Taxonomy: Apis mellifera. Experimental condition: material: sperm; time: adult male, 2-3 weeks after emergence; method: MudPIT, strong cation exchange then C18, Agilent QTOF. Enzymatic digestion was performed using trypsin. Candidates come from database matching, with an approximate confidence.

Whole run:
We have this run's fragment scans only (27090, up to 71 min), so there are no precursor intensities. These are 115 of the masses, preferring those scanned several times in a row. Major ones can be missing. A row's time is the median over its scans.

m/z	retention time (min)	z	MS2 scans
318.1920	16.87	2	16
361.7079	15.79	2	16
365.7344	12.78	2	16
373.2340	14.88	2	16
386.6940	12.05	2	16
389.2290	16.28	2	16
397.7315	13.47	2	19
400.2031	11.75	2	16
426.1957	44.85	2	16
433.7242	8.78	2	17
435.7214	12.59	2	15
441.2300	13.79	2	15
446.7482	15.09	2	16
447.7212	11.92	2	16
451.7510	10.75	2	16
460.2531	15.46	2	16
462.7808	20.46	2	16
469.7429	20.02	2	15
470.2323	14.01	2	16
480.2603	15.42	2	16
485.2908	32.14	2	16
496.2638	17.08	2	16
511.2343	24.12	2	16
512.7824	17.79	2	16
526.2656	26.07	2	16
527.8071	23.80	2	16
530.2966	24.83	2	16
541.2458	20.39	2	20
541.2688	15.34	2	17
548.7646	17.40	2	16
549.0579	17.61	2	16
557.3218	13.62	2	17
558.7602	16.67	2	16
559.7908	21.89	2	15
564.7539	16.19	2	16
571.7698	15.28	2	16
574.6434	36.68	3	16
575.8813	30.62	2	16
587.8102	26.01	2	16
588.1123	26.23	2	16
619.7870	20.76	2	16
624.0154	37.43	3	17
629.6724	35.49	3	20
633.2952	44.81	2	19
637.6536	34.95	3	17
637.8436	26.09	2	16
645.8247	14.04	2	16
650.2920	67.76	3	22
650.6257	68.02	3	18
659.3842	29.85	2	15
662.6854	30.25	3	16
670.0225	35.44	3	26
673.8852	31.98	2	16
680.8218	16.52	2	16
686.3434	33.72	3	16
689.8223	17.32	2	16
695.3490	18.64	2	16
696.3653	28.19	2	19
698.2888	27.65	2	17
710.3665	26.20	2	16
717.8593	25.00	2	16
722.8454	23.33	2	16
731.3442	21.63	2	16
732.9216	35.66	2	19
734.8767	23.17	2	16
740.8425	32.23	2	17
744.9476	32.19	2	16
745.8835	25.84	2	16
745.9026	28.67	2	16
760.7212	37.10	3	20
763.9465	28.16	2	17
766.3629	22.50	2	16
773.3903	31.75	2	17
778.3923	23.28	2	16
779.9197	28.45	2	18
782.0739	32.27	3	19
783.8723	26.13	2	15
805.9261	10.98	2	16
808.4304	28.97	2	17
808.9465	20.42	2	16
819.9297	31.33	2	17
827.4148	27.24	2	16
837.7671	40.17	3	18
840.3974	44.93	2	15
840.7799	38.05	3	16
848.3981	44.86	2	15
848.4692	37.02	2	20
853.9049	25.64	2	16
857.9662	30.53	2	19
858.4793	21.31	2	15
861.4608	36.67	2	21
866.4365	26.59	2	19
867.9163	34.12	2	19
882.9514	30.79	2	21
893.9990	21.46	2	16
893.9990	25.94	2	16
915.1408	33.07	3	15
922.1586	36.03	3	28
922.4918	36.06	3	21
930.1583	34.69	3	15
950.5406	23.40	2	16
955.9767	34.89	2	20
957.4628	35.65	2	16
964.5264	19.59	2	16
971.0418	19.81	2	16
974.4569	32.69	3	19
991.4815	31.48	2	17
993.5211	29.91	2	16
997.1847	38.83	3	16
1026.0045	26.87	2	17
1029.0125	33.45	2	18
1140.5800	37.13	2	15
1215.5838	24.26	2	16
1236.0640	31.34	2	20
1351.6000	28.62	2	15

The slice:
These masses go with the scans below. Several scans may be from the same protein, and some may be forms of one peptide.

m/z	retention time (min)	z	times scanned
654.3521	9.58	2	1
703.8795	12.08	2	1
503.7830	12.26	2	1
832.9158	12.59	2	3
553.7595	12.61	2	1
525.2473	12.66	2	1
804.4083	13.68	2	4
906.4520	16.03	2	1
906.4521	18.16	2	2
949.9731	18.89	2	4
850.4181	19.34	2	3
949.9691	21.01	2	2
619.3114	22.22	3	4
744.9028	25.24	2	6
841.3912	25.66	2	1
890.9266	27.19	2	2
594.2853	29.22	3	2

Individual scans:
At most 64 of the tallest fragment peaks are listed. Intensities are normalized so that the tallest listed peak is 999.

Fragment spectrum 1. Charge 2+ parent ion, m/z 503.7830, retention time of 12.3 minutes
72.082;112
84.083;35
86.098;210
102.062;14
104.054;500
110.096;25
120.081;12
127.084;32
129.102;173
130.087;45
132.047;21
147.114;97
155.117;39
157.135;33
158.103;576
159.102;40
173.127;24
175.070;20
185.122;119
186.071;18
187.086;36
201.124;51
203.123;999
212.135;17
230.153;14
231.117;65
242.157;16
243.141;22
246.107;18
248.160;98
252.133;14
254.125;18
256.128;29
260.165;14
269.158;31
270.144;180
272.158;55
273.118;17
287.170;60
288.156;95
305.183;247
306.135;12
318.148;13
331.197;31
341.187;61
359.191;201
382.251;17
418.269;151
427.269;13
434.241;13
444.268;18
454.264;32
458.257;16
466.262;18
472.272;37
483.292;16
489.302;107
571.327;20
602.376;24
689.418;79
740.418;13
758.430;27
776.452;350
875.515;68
Putative peptide: MVSSLAIGTK (confidence 99%)
Fragment ions:
147.114	y1+
248.160	y2+
305.183	y3+
418.269	y4+
489.302	y5+
602.376	y6+
689.418	y7+
776.452	y8+
875.515	y9+
231.117	b2+
318.148	b3+
129.102	y1-H2O+
130.087	y1-NH3+
230.153	y2-H2O+
287.170	y3-H2O+
288.156	y3-NH3+
472.272	y5-NH3+
758.430	y8-H2O+
203.123	a2+
173.127	int SL-CO
175.070	int SS
201.124	int SL
272.158	int SLA
359.191	int SSLA
72.082	imm V
84.083	imm K-NH3
86.098	imm L/I
104.054	imm M

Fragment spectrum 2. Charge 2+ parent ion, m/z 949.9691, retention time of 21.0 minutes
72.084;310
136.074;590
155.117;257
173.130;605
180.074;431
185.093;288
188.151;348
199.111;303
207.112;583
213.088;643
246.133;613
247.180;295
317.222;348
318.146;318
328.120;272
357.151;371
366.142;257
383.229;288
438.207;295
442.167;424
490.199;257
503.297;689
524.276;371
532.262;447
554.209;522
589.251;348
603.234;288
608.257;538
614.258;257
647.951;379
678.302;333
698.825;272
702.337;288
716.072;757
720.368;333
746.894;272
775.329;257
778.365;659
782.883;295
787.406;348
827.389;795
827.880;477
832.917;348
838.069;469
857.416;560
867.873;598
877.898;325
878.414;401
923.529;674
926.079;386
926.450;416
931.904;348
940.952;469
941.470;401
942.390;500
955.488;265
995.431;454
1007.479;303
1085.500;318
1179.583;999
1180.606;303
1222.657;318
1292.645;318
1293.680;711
Putative peptide: SFGDTVIHSSHIDWAVK (confidence 99%)
Fragment ions:
317.222	y3+
503.297	y4+
955.488	y8+
1179.583	y10+
1292.645	y11+
746.894	y13++
832.917	y15++
720.368	b7+
857.416	b8+
698.825	b13++
827.389	b15++
490.199	b5-H2O+
589.251	b6-H2O+
702.337	b7-H2O+
926.450	b9-H2O+
782.883	b14-H2O++
207.112	a2+
940.952	p-H2O++
941.470	p-NH3++
827.880	b15++ iso1

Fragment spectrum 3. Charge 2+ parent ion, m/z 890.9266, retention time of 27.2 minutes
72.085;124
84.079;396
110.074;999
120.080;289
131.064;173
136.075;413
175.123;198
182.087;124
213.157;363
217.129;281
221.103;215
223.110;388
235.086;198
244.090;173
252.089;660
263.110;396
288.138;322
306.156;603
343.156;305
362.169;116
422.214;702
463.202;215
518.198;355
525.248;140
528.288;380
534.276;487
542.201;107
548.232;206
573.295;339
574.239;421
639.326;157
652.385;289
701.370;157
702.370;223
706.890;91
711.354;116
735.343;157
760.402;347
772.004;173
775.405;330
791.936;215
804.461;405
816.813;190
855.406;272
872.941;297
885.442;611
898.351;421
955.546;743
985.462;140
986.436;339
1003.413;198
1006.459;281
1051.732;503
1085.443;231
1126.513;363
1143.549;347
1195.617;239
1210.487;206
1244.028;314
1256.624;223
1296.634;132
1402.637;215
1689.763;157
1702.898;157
Putative peptide: VYDFLHNNPFVEMR (confidence 99%)
Fragment ions:
175.123	y1+
306.156	y2+
534.276	y4+
1006.459	y8+
1143.549	y9+
1256.624	y10+
702.370	y11++
525.248	b4+
775.405	b6+
760.402	y6-H2O+
1126.513	y9-NH3+
985.462	b8-H2O+
986.436	b8-NH3+
110.074	imm H
120.080	imm F
136.075	imm Y

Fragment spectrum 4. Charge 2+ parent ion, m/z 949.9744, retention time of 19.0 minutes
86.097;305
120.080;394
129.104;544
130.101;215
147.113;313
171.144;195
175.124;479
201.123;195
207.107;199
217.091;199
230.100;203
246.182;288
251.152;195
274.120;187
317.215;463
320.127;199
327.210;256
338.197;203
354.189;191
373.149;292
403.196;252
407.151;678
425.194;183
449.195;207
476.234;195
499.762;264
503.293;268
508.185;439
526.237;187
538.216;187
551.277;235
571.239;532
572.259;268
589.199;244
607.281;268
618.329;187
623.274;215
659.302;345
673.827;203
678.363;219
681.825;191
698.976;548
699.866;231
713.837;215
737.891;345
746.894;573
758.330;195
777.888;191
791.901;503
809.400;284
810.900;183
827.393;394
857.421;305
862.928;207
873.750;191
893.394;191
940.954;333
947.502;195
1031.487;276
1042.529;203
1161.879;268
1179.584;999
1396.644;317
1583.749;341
Same precursor as scan 2, but 2 min earlier. The peaks in common include scan 2's b8+, b15++, y3+, y4+, y10+ and y13++.
Putative peptide: SFGDTVIHSSHIDWAVK (confidence 99%)
Fragment ions:
147.113	y1+
246.182	y2+
317.215	y3+
503.293	y4+
618.329	y5+
1042.529	y9+
1179.584	y10+
746.894	y13++
407.151	b4+
508.185	b5+
607.281	b6+
857.421	b8+
1031.487	b10+
1396.644	b13+
827.393	b15++
129.104	y1-H2O+
737.891	y13-H2O++
217.091	b2-H2O+
274.120	b3-H2O+
207.107	a2+
940.954	p-H2O++
201.123	int TV
251.152	int IH
320.127	int FGD
373.149	int DWA
449.195	int HSSH
86.097	imm L/I
120.080	imm F

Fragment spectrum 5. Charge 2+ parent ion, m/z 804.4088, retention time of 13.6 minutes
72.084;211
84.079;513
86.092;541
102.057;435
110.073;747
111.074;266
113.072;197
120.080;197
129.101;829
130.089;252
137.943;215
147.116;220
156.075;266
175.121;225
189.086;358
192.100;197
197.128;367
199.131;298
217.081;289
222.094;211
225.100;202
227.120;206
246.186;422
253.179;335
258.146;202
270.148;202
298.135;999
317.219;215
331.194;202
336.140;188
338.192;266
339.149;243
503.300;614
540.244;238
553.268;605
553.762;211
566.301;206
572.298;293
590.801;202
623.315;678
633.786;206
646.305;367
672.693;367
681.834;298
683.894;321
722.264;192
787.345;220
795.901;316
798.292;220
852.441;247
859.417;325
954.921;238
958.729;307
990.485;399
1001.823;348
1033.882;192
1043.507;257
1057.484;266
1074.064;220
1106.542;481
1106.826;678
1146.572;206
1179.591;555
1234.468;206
Against scan 2, the neutral mass is about 291.12 Da lighter. Shared peaks include that scan's y3+, y4+ and y10+. Moved by the same mass, divided by the ion's charge: scan 2's b8+ to 566.301 (b5+ here), b13++ to 553.268 (b10++ here), b15++ to 681.834 (b12++ here).
Putative peptide: DTVIHSSHIDWAVK (confidence 99%)
Fragment ions:
147.116	y1+
246.186	y2+
317.219	y3+
503.300	y4+
1179.591	y10+
217.081	b2+
566.301	b5+
990.485	b9+
553.268	b10++
646.305	b11++
681.834	b12++
129.101	y1-H2O+
130.089	y1-NH3+
298.135	b3-H2O+
859.417	b8-H2O+
189.086	a2+
795.901	p-NH3++
84.079	imm K-NH3
110.073	imm H
553.762	b10++ iso1

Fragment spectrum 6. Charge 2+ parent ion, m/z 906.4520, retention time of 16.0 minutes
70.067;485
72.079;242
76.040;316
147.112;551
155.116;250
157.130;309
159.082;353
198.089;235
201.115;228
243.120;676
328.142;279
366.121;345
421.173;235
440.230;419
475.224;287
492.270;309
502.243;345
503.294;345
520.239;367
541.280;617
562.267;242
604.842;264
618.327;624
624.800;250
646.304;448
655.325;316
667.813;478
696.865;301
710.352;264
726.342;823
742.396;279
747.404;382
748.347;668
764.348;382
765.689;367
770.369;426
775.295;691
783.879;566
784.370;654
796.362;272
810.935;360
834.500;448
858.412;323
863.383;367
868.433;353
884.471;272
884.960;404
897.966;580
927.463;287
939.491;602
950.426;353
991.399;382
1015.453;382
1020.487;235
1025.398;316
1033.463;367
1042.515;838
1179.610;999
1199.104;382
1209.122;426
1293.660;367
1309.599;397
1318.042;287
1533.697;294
Against scan 2, this peptide measures about 87.03 Da lighter. The peaks in common include scan 2's y4+. Shifted by that mass, divided by the ion's charge: scan 2's b8+ to 770.369 (b7+ here), b15++ to 783.879 (b14++ here), y8+ to 868.433 (y7+ here).
Putative peptide: FGDTVIHSSHIDWAVK (confidence 99%)
Fragment ions:
147.112	y1+
503.294	y4+
618.327	y5+
868.433	y7+
1042.515	y9+
1179.610	y10+
421.173	b4+
520.239	b5+
770.369	b7+
1309.599	b12+
655.325	b12++
748.347	b13++
783.879	b14++
502.243	b5-H2O+
646.304	b12-H2O++
897.966	p-NH3++
72.079	imm V
784.370	b14++ iso1

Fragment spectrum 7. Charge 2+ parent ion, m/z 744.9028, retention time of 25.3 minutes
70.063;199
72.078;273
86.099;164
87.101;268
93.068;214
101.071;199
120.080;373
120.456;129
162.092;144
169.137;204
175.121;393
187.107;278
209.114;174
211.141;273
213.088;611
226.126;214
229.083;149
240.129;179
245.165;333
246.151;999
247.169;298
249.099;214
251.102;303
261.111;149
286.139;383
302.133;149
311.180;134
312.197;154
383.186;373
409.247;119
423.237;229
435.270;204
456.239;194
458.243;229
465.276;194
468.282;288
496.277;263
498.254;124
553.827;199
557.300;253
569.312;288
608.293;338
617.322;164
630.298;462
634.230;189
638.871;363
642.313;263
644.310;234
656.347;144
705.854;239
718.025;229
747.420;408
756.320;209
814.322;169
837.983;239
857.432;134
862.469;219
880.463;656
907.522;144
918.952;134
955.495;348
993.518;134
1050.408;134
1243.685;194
Putative peptide: PDVALIHVSVPDAR (confidence 90%)
Fragment ions:
175.121	y1+
246.151	y2+
458.243	y4+
557.300	y5+
880.463	y8+
993.518	y9+
553.827	y10++
638.871	y12++
213.088	b2+
383.186	b4+
496.277	b5+
423.237	b8++
1243.685	b12+
862.469	y8-H2O+
468.282	a5+
286.139	int DVA
435.270	int ALIH
70.063	imm P

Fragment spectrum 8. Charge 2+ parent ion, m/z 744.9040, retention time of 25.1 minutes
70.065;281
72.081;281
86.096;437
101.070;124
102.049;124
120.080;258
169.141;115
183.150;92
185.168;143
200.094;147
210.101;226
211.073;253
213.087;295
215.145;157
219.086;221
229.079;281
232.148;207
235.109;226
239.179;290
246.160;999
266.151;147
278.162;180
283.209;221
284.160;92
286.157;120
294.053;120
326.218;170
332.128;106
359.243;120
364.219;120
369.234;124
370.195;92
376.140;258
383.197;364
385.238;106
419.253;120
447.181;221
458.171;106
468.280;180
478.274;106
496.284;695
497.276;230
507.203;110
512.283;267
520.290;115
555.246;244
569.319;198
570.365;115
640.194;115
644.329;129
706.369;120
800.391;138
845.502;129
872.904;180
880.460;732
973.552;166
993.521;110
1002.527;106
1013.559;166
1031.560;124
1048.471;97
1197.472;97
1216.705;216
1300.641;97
The same precursor as scan 7 and at about the same time. The peaks in common include that scan's b2+, b5+, y8+ and y9+.
Putative peptide: PDVALIHVSVPDAR (confidence 90%)
Fragment ions:
246.160	y2+
644.329	y6+
880.460	y8+
993.521	y9+
497.276	y9++
213.087	b2+
383.197	b4+
496.284	b5+
845.502	b8+
1031.560	b10+
478.274	b5-H2O+
1013.559	b10-H2O+
284.160	a3+
468.280	a5+
70.065	imm P
72.081	imm V
86.096	imm L/I

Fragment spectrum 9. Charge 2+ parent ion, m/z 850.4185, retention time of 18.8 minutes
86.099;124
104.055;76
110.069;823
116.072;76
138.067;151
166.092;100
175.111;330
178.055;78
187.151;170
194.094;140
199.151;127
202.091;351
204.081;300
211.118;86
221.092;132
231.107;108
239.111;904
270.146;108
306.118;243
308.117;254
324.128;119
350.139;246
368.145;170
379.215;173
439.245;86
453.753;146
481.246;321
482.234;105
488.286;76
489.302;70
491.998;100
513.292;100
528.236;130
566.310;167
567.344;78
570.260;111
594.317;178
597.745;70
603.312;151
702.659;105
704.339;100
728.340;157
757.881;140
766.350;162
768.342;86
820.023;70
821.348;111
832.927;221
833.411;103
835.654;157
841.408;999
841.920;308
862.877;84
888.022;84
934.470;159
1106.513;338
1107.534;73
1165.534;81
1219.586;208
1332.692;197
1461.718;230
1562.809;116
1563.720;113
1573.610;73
Putative peptide: HTEILGDTMVDLAER (confidence 99%)
Fragment ions:
488.286	y4+
603.312	y5+
833.411	y7+
934.470	y8+
1106.513	y10+
1219.586	y11+
1332.692	y12+
1461.718	y13+
1562.809	y14+
239.111	b2+
368.145	b3+
481.246	b4+
594.317	b5+
766.350	b7+
350.139	b3-H2O+
211.118	a2+
841.408	p-H2O++
841.920	p-NH3++
86.099	imm L/I
104.055	imm M
110.069	imm H
1107.534	y10+ iso1

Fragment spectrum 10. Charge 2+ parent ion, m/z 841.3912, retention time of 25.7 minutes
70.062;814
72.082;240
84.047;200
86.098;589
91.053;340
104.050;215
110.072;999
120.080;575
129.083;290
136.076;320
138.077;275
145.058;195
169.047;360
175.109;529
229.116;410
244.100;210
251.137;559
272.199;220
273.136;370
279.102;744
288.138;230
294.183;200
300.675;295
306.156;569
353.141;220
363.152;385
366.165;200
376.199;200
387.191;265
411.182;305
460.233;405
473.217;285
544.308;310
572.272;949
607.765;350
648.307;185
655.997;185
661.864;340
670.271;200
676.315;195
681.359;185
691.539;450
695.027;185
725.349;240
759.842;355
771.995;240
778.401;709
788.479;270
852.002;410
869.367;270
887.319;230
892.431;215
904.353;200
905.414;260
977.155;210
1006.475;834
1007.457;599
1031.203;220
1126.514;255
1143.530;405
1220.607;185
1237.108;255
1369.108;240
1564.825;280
Relative to scan 3, the neutral mass is about 99.07 Da lighter. Recurring here: scan 3's y2+, y8+ and y9+.
Putative peptide: YDFLHNNPFVEMR (confidence 99%)
Fragment ions:
306.156	y2+
681.359	y5+
778.401	y6+
892.431	y7+
1006.475	y8+
1143.530	y9+
572.272	y9++
759.842	y12++
279.102	b2+
676.315	b5+
1126.514	y9-NH3+
648.307	a5+
229.116	int VE
473.217	int NNPF
70.062	imm P
72.082	imm V
84.047	imm E-H2O
86.098	imm L/I
104.050	imm M
110.072	imm H
120.080	imm F
136.076	imm Y

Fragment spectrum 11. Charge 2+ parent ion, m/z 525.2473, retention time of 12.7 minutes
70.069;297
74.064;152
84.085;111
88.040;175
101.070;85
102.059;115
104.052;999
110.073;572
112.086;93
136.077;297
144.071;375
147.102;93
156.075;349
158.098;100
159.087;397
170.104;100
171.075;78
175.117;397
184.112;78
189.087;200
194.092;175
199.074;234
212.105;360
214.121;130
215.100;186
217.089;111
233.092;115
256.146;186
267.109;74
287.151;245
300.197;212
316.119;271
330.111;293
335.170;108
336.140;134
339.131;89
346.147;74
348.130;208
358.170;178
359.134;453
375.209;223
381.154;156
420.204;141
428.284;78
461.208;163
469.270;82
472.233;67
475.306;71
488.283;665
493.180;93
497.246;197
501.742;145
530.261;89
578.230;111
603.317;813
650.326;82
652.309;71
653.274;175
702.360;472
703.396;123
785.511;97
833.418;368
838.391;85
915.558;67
Relative to scan 9, this peptide measures about 650.34 Da lighter. Recurring here: scan 9's y4+, y5+ and y7+.
Putative peptide: DTMVDLAER (confidence 99%)
Fragment ions:
175.117	y1+
375.209	y3+
488.283	y4+
603.317	y5+
702.360	y6+
833.418	y7+
217.089	b2+
348.130	b3+
158.098	y1-NH3+
358.170	y3-NH3+
199.074	b2-H2O+
330.111	b3-H2O+
88.040	a1+
189.087	a2+
215.100	int VD
346.147	int MVD
102.059	imm E
104.052	imm M
112.086	imm R-NH3

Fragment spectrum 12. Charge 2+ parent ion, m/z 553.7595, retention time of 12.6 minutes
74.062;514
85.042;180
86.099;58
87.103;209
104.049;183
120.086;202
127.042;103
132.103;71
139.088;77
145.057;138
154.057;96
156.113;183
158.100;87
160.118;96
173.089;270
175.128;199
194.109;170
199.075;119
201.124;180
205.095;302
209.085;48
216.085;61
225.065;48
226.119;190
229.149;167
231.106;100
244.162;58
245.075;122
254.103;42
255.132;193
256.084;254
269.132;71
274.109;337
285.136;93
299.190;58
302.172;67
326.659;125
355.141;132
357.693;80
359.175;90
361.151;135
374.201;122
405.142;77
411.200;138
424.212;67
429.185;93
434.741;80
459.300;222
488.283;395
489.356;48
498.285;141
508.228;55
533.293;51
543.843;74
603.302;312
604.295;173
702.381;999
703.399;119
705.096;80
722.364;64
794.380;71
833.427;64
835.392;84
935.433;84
Against scan 11, the neutral mass is about 57.02 Da heavier. Shared peaks include that scan's y4+, y5+ and y7+. Moved by the same mass: scan 11's b2+ to 274.109 (b3+ here).
Putative peptide: GDTMVDLAER (confidence 85%); alternatively anything else (confidence 15%)
Fragment ions:
488.283	y4+
603.302	y5+
702.381	y6+
833.427	y7+
274.109	b3+
405.142	b4+
256.084	b3-H2O+
145.057	a2+
74.062	imm T
86.099	imm L/I
604.295	y5+ iso1

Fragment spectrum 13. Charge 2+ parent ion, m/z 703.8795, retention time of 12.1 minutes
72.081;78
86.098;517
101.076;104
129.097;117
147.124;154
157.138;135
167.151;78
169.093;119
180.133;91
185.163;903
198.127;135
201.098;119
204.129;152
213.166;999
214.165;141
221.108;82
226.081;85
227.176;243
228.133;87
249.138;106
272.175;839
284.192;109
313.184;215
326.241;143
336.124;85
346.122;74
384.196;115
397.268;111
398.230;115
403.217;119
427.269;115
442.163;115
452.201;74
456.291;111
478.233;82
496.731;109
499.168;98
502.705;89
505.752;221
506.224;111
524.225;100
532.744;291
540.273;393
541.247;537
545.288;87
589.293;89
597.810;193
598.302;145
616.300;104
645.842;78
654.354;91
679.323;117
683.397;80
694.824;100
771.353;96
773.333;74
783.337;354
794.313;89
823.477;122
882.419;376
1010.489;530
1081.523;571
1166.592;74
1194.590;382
Putative peptide: VIIAQVNEHMPR (confidence 99%)
Fragment ions:
272.175	y2+
403.217	y3+
540.273	y4+
783.337	y6+
882.419	y7+
1010.489	y8+
505.752	y8++
1081.523	y9+
541.247	y9++
1194.590	y10+
597.810	y10++
654.354	y11++
213.166	b2+
326.241	b3+
397.268	b4+
496.731	y8-H2O++
532.744	y9-NH3++
589.293	y10-NH3++
645.842	y11-NH3++
185.163	a2+
227.176	int II
228.133	int QV
313.184	int IAQ
72.081	imm V
86.098	imm L/I
214.165	b2+ iso1
598.302	y10++ iso1

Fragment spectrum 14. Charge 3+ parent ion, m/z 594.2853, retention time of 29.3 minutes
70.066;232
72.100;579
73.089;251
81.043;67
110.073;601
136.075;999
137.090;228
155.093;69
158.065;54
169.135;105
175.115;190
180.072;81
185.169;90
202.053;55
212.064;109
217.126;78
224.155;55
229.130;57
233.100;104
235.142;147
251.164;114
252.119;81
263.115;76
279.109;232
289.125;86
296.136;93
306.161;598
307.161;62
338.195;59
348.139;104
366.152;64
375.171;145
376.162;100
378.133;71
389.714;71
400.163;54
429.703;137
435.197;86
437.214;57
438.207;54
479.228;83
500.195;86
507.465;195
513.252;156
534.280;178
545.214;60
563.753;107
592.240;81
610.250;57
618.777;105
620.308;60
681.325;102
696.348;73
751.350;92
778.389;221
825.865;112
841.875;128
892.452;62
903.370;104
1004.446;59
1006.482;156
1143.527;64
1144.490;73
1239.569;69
The same neutral mass as scan 3, at another charge, but 2 min later. Recurring here: that scan's y2+, y4+, y8+ and y9+.
Putative peptide: VYDFLHNNPFVEMR (confidence 99%)
Fragment ions:
175.115	y1+
306.161	y2+
435.197	y3+
534.280	y4+
681.325	y5+
778.389	y6+
389.714	y6++
892.452	y7+
1006.482	y8+
1143.527	y9+
289.125	y2-NH3+
438.207	y7-NH3++
563.753	y9-NH3++
1239.569	y10-NH3+
751.350	y12-NH3++
620.308	b5-H2O+
235.142	a2+
366.152	int HNN
513.252	int DFLH
70.066	imm P
110.073	imm H
136.075	imm Y
307.161	y2+ iso1

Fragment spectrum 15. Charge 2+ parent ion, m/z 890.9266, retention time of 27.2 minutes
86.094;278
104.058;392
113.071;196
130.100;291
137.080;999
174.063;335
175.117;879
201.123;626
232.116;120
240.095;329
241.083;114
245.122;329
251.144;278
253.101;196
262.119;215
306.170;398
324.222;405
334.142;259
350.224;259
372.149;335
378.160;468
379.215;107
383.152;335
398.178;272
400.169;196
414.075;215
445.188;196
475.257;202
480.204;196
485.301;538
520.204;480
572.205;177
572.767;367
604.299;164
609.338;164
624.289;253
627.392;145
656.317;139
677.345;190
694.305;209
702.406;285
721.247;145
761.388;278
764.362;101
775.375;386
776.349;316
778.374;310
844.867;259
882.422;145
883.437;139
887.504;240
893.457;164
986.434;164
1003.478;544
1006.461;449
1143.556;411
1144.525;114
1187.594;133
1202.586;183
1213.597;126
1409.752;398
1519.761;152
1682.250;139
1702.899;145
The same precursor as scan 3 and at about the same time. Shared peaks include that scan's y1+, y8+ and y9+.
Putative peptide: VYDFLHNNPFVEMR (confidence 99%)
Fragment ions:
175.117	y1+
306.170	y2+
778.374	y6+
1006.461	y8+
1143.556	y9+
378.160	b3+
775.375	b6+
1003.478	b8+
624.289	b10++
761.388	y6-NH3+
245.122	b2-H2O+
986.434	b8-NH3+
882.422	p-NH3++
86.094	imm L/I

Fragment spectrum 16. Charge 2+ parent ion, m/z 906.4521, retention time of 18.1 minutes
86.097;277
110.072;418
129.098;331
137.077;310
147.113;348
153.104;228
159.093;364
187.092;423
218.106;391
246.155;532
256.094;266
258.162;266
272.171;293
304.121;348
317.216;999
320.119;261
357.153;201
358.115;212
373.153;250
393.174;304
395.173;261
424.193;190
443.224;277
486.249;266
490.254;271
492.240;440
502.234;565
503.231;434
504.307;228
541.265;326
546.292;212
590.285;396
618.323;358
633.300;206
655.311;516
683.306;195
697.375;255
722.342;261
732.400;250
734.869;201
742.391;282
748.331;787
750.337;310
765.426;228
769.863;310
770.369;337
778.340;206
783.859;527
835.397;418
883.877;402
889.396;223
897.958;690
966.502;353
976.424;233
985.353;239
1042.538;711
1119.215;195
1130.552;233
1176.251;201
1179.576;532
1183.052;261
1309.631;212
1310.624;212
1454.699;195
The same precursor as scan 6, but 2 min later. Recurring here: that scan's b7+, b12++, b13++, y1+, y5+ and y9+.
Putative peptide: FGDTVIHSSHIDWAVK (confidence 99%)
Fragment ions:
147.113	y1+
317.216	y3+
618.323	y5+
1042.538	y9+
1179.576	y10+
590.285	y10++
320.119	b3+
633.300	b6+
770.369	b7+
541.265	b10++
1309.631	b12+
655.311	b12++
748.331	b13++
783.859	b14++
129.098	y1-H2O+
486.249	y4-NH3+
187.092	b2-H2O+
502.234	b5-H2O+
742.391	a7+
897.958	p-NH3++
373.153	int DWA
86.097	imm L/I
110.072	imm H
159.093	imm W
1310.624	b12+ iso1

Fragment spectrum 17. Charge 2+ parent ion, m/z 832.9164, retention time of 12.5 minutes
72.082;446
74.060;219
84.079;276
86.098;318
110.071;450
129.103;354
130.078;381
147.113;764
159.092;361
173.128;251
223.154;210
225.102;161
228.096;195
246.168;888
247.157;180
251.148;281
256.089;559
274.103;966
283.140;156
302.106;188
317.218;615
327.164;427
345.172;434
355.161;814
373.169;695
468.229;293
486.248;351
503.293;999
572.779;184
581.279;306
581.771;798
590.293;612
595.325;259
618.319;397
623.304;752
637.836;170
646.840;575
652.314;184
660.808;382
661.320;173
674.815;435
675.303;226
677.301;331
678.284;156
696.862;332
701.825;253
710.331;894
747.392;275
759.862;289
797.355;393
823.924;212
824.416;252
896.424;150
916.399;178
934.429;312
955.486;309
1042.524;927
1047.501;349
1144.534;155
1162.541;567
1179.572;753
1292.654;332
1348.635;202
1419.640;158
Relative to scan 5, this peptide measures about 57.02 Da heavier. The peaks in common include scan 5's y1+, y3+, y4+ and y10+. Moved by the same mass, divided by the ion's charge: scan 5's b2+ to 274.103 (b3+ here), b5+ to 623.304 (b6+ here), b9+ to 1047.501 (b10+ here), b10++ to 581.771 (b11++ here), b11++ to 674.815 (b12++ here).
Putative peptide: GDTVIHSSHIDWAVK (confidence 99%)
Fragment ions:
147.113	y1+
317.218	y3+
503.293	y4+
618.319	y5+
955.486	y8+
1042.524	y9+
1179.572	y10+
590.293	y10++
1292.654	y11+
646.840	y11++
274.103	b3+
373.169	b4+
486.248	b5+
623.304	b6+
710.331	b7+
797.355	b8+
934.429	b9+
1047.501	b10+
1162.541	b11+
581.771	b11++
1348.635	b12+
674.815	b12++
1419.640	b13+
759.862	b14++
129.103	y1-H2O+
581.279	y10-H2O++
637.836	y11-H2O++
256.089	b3-H2O+
355.161	b4-H2O+
468.229	b5-H2O+
916.399	b9-H2O+
1144.534	b11-H2O+
572.779	b11-H2O++
345.172	a4+
823.924	p-H2O++
824.416	p-NH3++
223.154	int IH-CO
251.148	int IH
302.106	int DW
72.082	imm V
74.060	imm T
84.079	imm K-NH3
86.098	imm L/I
110.071	imm H
159.092	imm W

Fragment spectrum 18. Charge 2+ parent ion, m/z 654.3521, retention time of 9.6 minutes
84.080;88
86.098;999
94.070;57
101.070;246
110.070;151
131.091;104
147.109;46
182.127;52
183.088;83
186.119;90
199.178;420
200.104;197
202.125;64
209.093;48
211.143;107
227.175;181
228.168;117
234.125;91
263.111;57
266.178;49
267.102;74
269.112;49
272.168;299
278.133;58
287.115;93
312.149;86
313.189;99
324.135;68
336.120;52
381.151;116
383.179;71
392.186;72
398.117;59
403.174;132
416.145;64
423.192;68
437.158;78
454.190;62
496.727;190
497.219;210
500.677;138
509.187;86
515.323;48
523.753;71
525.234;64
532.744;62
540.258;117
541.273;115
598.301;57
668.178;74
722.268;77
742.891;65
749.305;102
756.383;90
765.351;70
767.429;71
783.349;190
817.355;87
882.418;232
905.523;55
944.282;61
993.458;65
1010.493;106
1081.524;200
Relative to scan 13, the neutral mass is about 99.05 Da lighter. The peaks in common include that scan's y2+, y6+, y7+, y8+ and y9+.
Putative peptide: IIAQVNEHMPR (confidence 90%)
Fragment ions:
272.168	y2+
540.258	y4+
783.349	y6+
392.186	y6++
882.418	y7+
1010.493	y8+
1081.524	y9+
541.273	y9++
227.175	b2+
765.351	y6-H2O+
383.179	y6-H2O++
993.458	y8-NH3+
496.727	y8-H2O++
497.219	y8-NH3++
532.744	y9-NH3++
199.178	a2+
200.104	int AQ
313.189	int IAQ
381.151	int NEH
86.098	imm L/I
101.070	imm Q
110.070	imm H

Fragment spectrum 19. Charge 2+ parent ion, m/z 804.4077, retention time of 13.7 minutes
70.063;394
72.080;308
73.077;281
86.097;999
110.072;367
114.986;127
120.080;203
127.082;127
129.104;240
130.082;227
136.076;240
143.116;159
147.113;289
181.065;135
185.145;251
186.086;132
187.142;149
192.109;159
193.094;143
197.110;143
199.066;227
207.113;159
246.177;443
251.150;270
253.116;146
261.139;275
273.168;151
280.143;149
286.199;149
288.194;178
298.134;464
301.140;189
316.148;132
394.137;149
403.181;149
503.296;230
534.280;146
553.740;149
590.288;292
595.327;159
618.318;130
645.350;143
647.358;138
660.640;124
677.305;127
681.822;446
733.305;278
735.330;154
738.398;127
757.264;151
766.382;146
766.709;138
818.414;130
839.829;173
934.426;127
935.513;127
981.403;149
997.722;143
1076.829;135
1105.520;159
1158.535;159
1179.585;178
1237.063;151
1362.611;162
Same precursor as scan 5 and at about the same time. Shared peaks include that scan's b12++, y1+, y4+ and y10+.
Putative peptide: DTVIHSSHIDWAVK (confidence 75%); alternatively anything else (confidence 25%)
Fragment ions:
147.113	y1+
246.177	y2+
503.296	y4+
618.318	y5+
1179.585	y10+
590.288	y10++
316.148	b3+
1105.520	b10+
1362.611	b12+
681.822	b12++
129.104	y1-H2O+
130.082	y1-NH3+
199.066	b2-H2O+
298.134	b3-H2O+
72.080	imm V
86.097	imm L/I
110.072	imm H

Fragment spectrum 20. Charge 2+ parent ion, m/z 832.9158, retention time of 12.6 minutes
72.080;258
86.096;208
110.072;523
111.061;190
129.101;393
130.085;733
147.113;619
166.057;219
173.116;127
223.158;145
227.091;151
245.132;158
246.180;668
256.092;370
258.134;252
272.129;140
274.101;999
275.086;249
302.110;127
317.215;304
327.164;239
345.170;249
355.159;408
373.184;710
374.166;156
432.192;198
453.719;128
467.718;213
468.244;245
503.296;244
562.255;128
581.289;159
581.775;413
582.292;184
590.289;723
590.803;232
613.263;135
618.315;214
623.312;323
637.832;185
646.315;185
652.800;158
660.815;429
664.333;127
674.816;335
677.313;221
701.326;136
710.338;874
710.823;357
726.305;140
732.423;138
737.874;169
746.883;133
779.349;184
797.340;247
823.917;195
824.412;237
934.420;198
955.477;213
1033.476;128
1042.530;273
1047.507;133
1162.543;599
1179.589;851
Same precursor as scan 17 and at about the same time. The peaks in common include scan 17's y1+, y3+, y4+, y5+, y8+, y9+, y10+ and y10++.
Putative peptide: GDTVIHSSHIDWAVK (confidence 90%)
Fragment ions:
147.113	y1+
246.180	y2+
317.215	y3+
503.296	y4+
618.315	y5+
955.477	y8+
1042.530	y9+
1179.589	y10+
590.289	y10++
746.883	y13++
274.101	b3+
623.312	b6+
710.338	b7+
934.420	b9+
467.718	b9++
1047.507	b10+
1162.543	b11+
581.775	b11++
674.816	b12++
129.101	y1-H2O+
130.085	y1-NH3+
581.289	y10-H2O++
637.832	y11-H2O++
737.874	y13-H2O++
256.092	b3-H2O+
355.159	b4-H2O+
468.244	b5-H2O+
779.349	b8-H2O+
701.326	b13-H2O++
823.917	p-H2O++
824.412	p-NH3++
302.110	int DW
72.080	imm V
86.096	imm L/I
110.072	imm H

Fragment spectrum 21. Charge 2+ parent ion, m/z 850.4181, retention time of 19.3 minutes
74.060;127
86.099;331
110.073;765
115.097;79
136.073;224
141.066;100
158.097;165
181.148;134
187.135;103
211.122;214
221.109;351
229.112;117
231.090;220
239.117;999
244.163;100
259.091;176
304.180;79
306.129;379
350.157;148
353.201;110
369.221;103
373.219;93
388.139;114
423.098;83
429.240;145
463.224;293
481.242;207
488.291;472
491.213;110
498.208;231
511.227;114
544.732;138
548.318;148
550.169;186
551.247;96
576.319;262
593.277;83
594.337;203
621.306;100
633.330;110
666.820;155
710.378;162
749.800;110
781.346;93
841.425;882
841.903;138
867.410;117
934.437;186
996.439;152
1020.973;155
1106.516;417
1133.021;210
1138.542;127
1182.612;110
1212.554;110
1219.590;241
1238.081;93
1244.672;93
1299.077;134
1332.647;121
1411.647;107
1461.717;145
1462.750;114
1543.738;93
The same precursor as scan 9. Shared peaks include that scan's b2+, b4+, y4+, y10+, y11+ and y13+.
Putative peptide: HTEILGDTMVDLAER (confidence 99%)
Fragment ions:
488.291	y4+
934.437	y8+
1106.516	y10+
1219.590	y11+
1332.647	y12+
666.820	y12++
1461.717	y13+
239.117	b2+
481.242	b4+
594.337	b5+
867.410	b8+
1212.554	b11+
158.097	y1-NH3+
221.109	b2-H2O+
350.157	b3-H2O+
463.224	b4-H2O+
576.319	b5-H2O+
633.330	b6-H2O+
211.122	a2+
841.425	p-H2O++
841.903	p-NH3++
74.060	imm T
86.099	imm L/I
110.073	imm H

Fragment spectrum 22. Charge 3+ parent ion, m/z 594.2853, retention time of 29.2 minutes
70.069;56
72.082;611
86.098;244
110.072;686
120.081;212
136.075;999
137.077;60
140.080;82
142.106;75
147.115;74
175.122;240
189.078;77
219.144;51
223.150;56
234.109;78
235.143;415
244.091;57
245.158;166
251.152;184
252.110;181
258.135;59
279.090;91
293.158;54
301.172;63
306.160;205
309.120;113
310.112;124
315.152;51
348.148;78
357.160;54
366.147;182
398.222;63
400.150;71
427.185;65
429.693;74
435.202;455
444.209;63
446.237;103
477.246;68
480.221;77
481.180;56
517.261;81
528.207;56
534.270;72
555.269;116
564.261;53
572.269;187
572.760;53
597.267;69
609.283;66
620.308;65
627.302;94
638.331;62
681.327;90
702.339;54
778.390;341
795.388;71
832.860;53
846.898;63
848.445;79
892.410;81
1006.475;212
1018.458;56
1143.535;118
The same precursor as scan 14 and at about the same time. Recurring here: that scan's y2+, y3+, y4+, y5+, y6+, y8+ and y9+.
Putative peptide: VYDFLHNNPFVEMR (confidence 99%)
Fragment ions:
175.122	y1+
306.160	y2+
435.202	y3+
534.270	y4+
681.327	y5+
778.390	y6+
1006.475	y8+
1143.535	y9+
572.269	y9++
702.339	y11++
638.331	b5+
620.308	b5-H2O+
235.143	a2+
251.152	int LH
252.110	int HN
366.147	int HNN
398.222	int FLH
72.082	imm V
86.098	imm L/I
110.072	imm H
120.081	imm F
136.075	imm Y
137.077	imm Y iso1

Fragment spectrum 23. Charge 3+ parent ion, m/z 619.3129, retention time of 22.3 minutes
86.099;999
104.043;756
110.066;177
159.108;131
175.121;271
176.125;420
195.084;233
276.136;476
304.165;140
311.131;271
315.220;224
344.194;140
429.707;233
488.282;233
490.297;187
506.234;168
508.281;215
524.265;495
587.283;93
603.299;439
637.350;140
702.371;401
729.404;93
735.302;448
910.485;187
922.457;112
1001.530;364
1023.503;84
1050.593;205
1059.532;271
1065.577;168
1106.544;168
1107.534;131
Compared with scan 9, this peptide measures about 156.09 Da heavier. Shared peaks include that scan's y4+ and y5+. Moved by the same mass: scan 9's b4+ to 637.350 (b6+ here), b7+ to 922.457 (b9+ here).
Putative peptide: GVHTEILGDTMVDLAER (confidence 99%)
Fragment ions:
175.121	y1+
304.165	y2+
488.282	y4+
603.299	y5+
702.371	y6+
1106.544	y10+
524.265	b5+
637.350	b6+
922.457	b9+
1023.503	b10+
276.136	b3-H2O+
506.234	b5-H2O+
86.099	imm L/I
1107.534	y10+ iso1

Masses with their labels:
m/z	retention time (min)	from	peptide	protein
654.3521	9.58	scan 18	IIAQVNEHMPR	Uncharacterized protein LOC409179 (A0A7M7R3E7)
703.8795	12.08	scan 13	VIIAQVNEHMPR	Uncharacterized protein LOC409179 (A0A7M7R3E7)
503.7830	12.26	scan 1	MVSSLAIGTK	Uncharacterized protein LOC409179 (A0A7M7R3E7)
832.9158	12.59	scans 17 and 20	GDTVIHSSHIDWAVK	Uncharacterized protein LOC409179 (A0A7M7R3E7)
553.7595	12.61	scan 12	GDTMVDLAER	Uncharacterized protein LOC409179 (A0A7M7R3E7)
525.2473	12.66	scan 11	DTMVDLAER	Uncharacterized protein LOC409179 (A0A7M7R3E7)
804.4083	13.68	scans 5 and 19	DTVIHSSHIDWAVK	Uncharacterized protein LOC409179 (A0A7M7R3E7)
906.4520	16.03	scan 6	FGDTVIHSSHIDWAVK	Uncharacterized protein LOC409179 (A0A7M7R3E7)
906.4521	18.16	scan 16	FGDTVIHSSHIDWAVK	Uncharacterized protein LOC409179 (A0A7M7R3E7)
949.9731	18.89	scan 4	SFGDTVIHSSHIDWAVK	Uncharacterized protein LOC409179 (A0A7M7R3E7)
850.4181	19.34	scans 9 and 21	HTEILGDTMVDLAER	Uncharacterized protein LOC409179 (A0A7M7R3E7)
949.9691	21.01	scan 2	SFGDTVIHSSHIDWAVK	Uncharacterized protein LOC409179 (A0A7M7R3E7)
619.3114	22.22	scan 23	GVHTEILGDTMVDLAER	Uncharacterized protein LOC409179 (A0A7M7R3E7)
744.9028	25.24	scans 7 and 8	PDVALIHVSVPDAR	Uncharacterized protein LOC409179 (A0A7M7R3E7)
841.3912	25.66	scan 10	YDFLHNNPFVEMR	Uncharacterized protein LOC409179 (A0A7M7R3E7)
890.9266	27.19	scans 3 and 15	VYDFLHNNPFVEMR	Uncharacterized protein LOC409179 (A0A7M7R3E7)
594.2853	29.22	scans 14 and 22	VYDFLHNNPFVEMR	Uncharacterized protein LOC409179 (A0A7M7R3E7)

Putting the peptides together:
- Scans 1, 2, 3, 4, 5, 6, 7, 8, 9, 10, 11, 12, 13, 14, 15, 16, 17, 18, 20, 21, 22 and 23: 14 peptides of Uncharacterized protein LOC409179 (409179, A0A7M7R3E7). These scans cover residues 153-166, 187-215, 272-288, 303-312 and 314-327 of its 476 residues. Scan 19 may belong here too.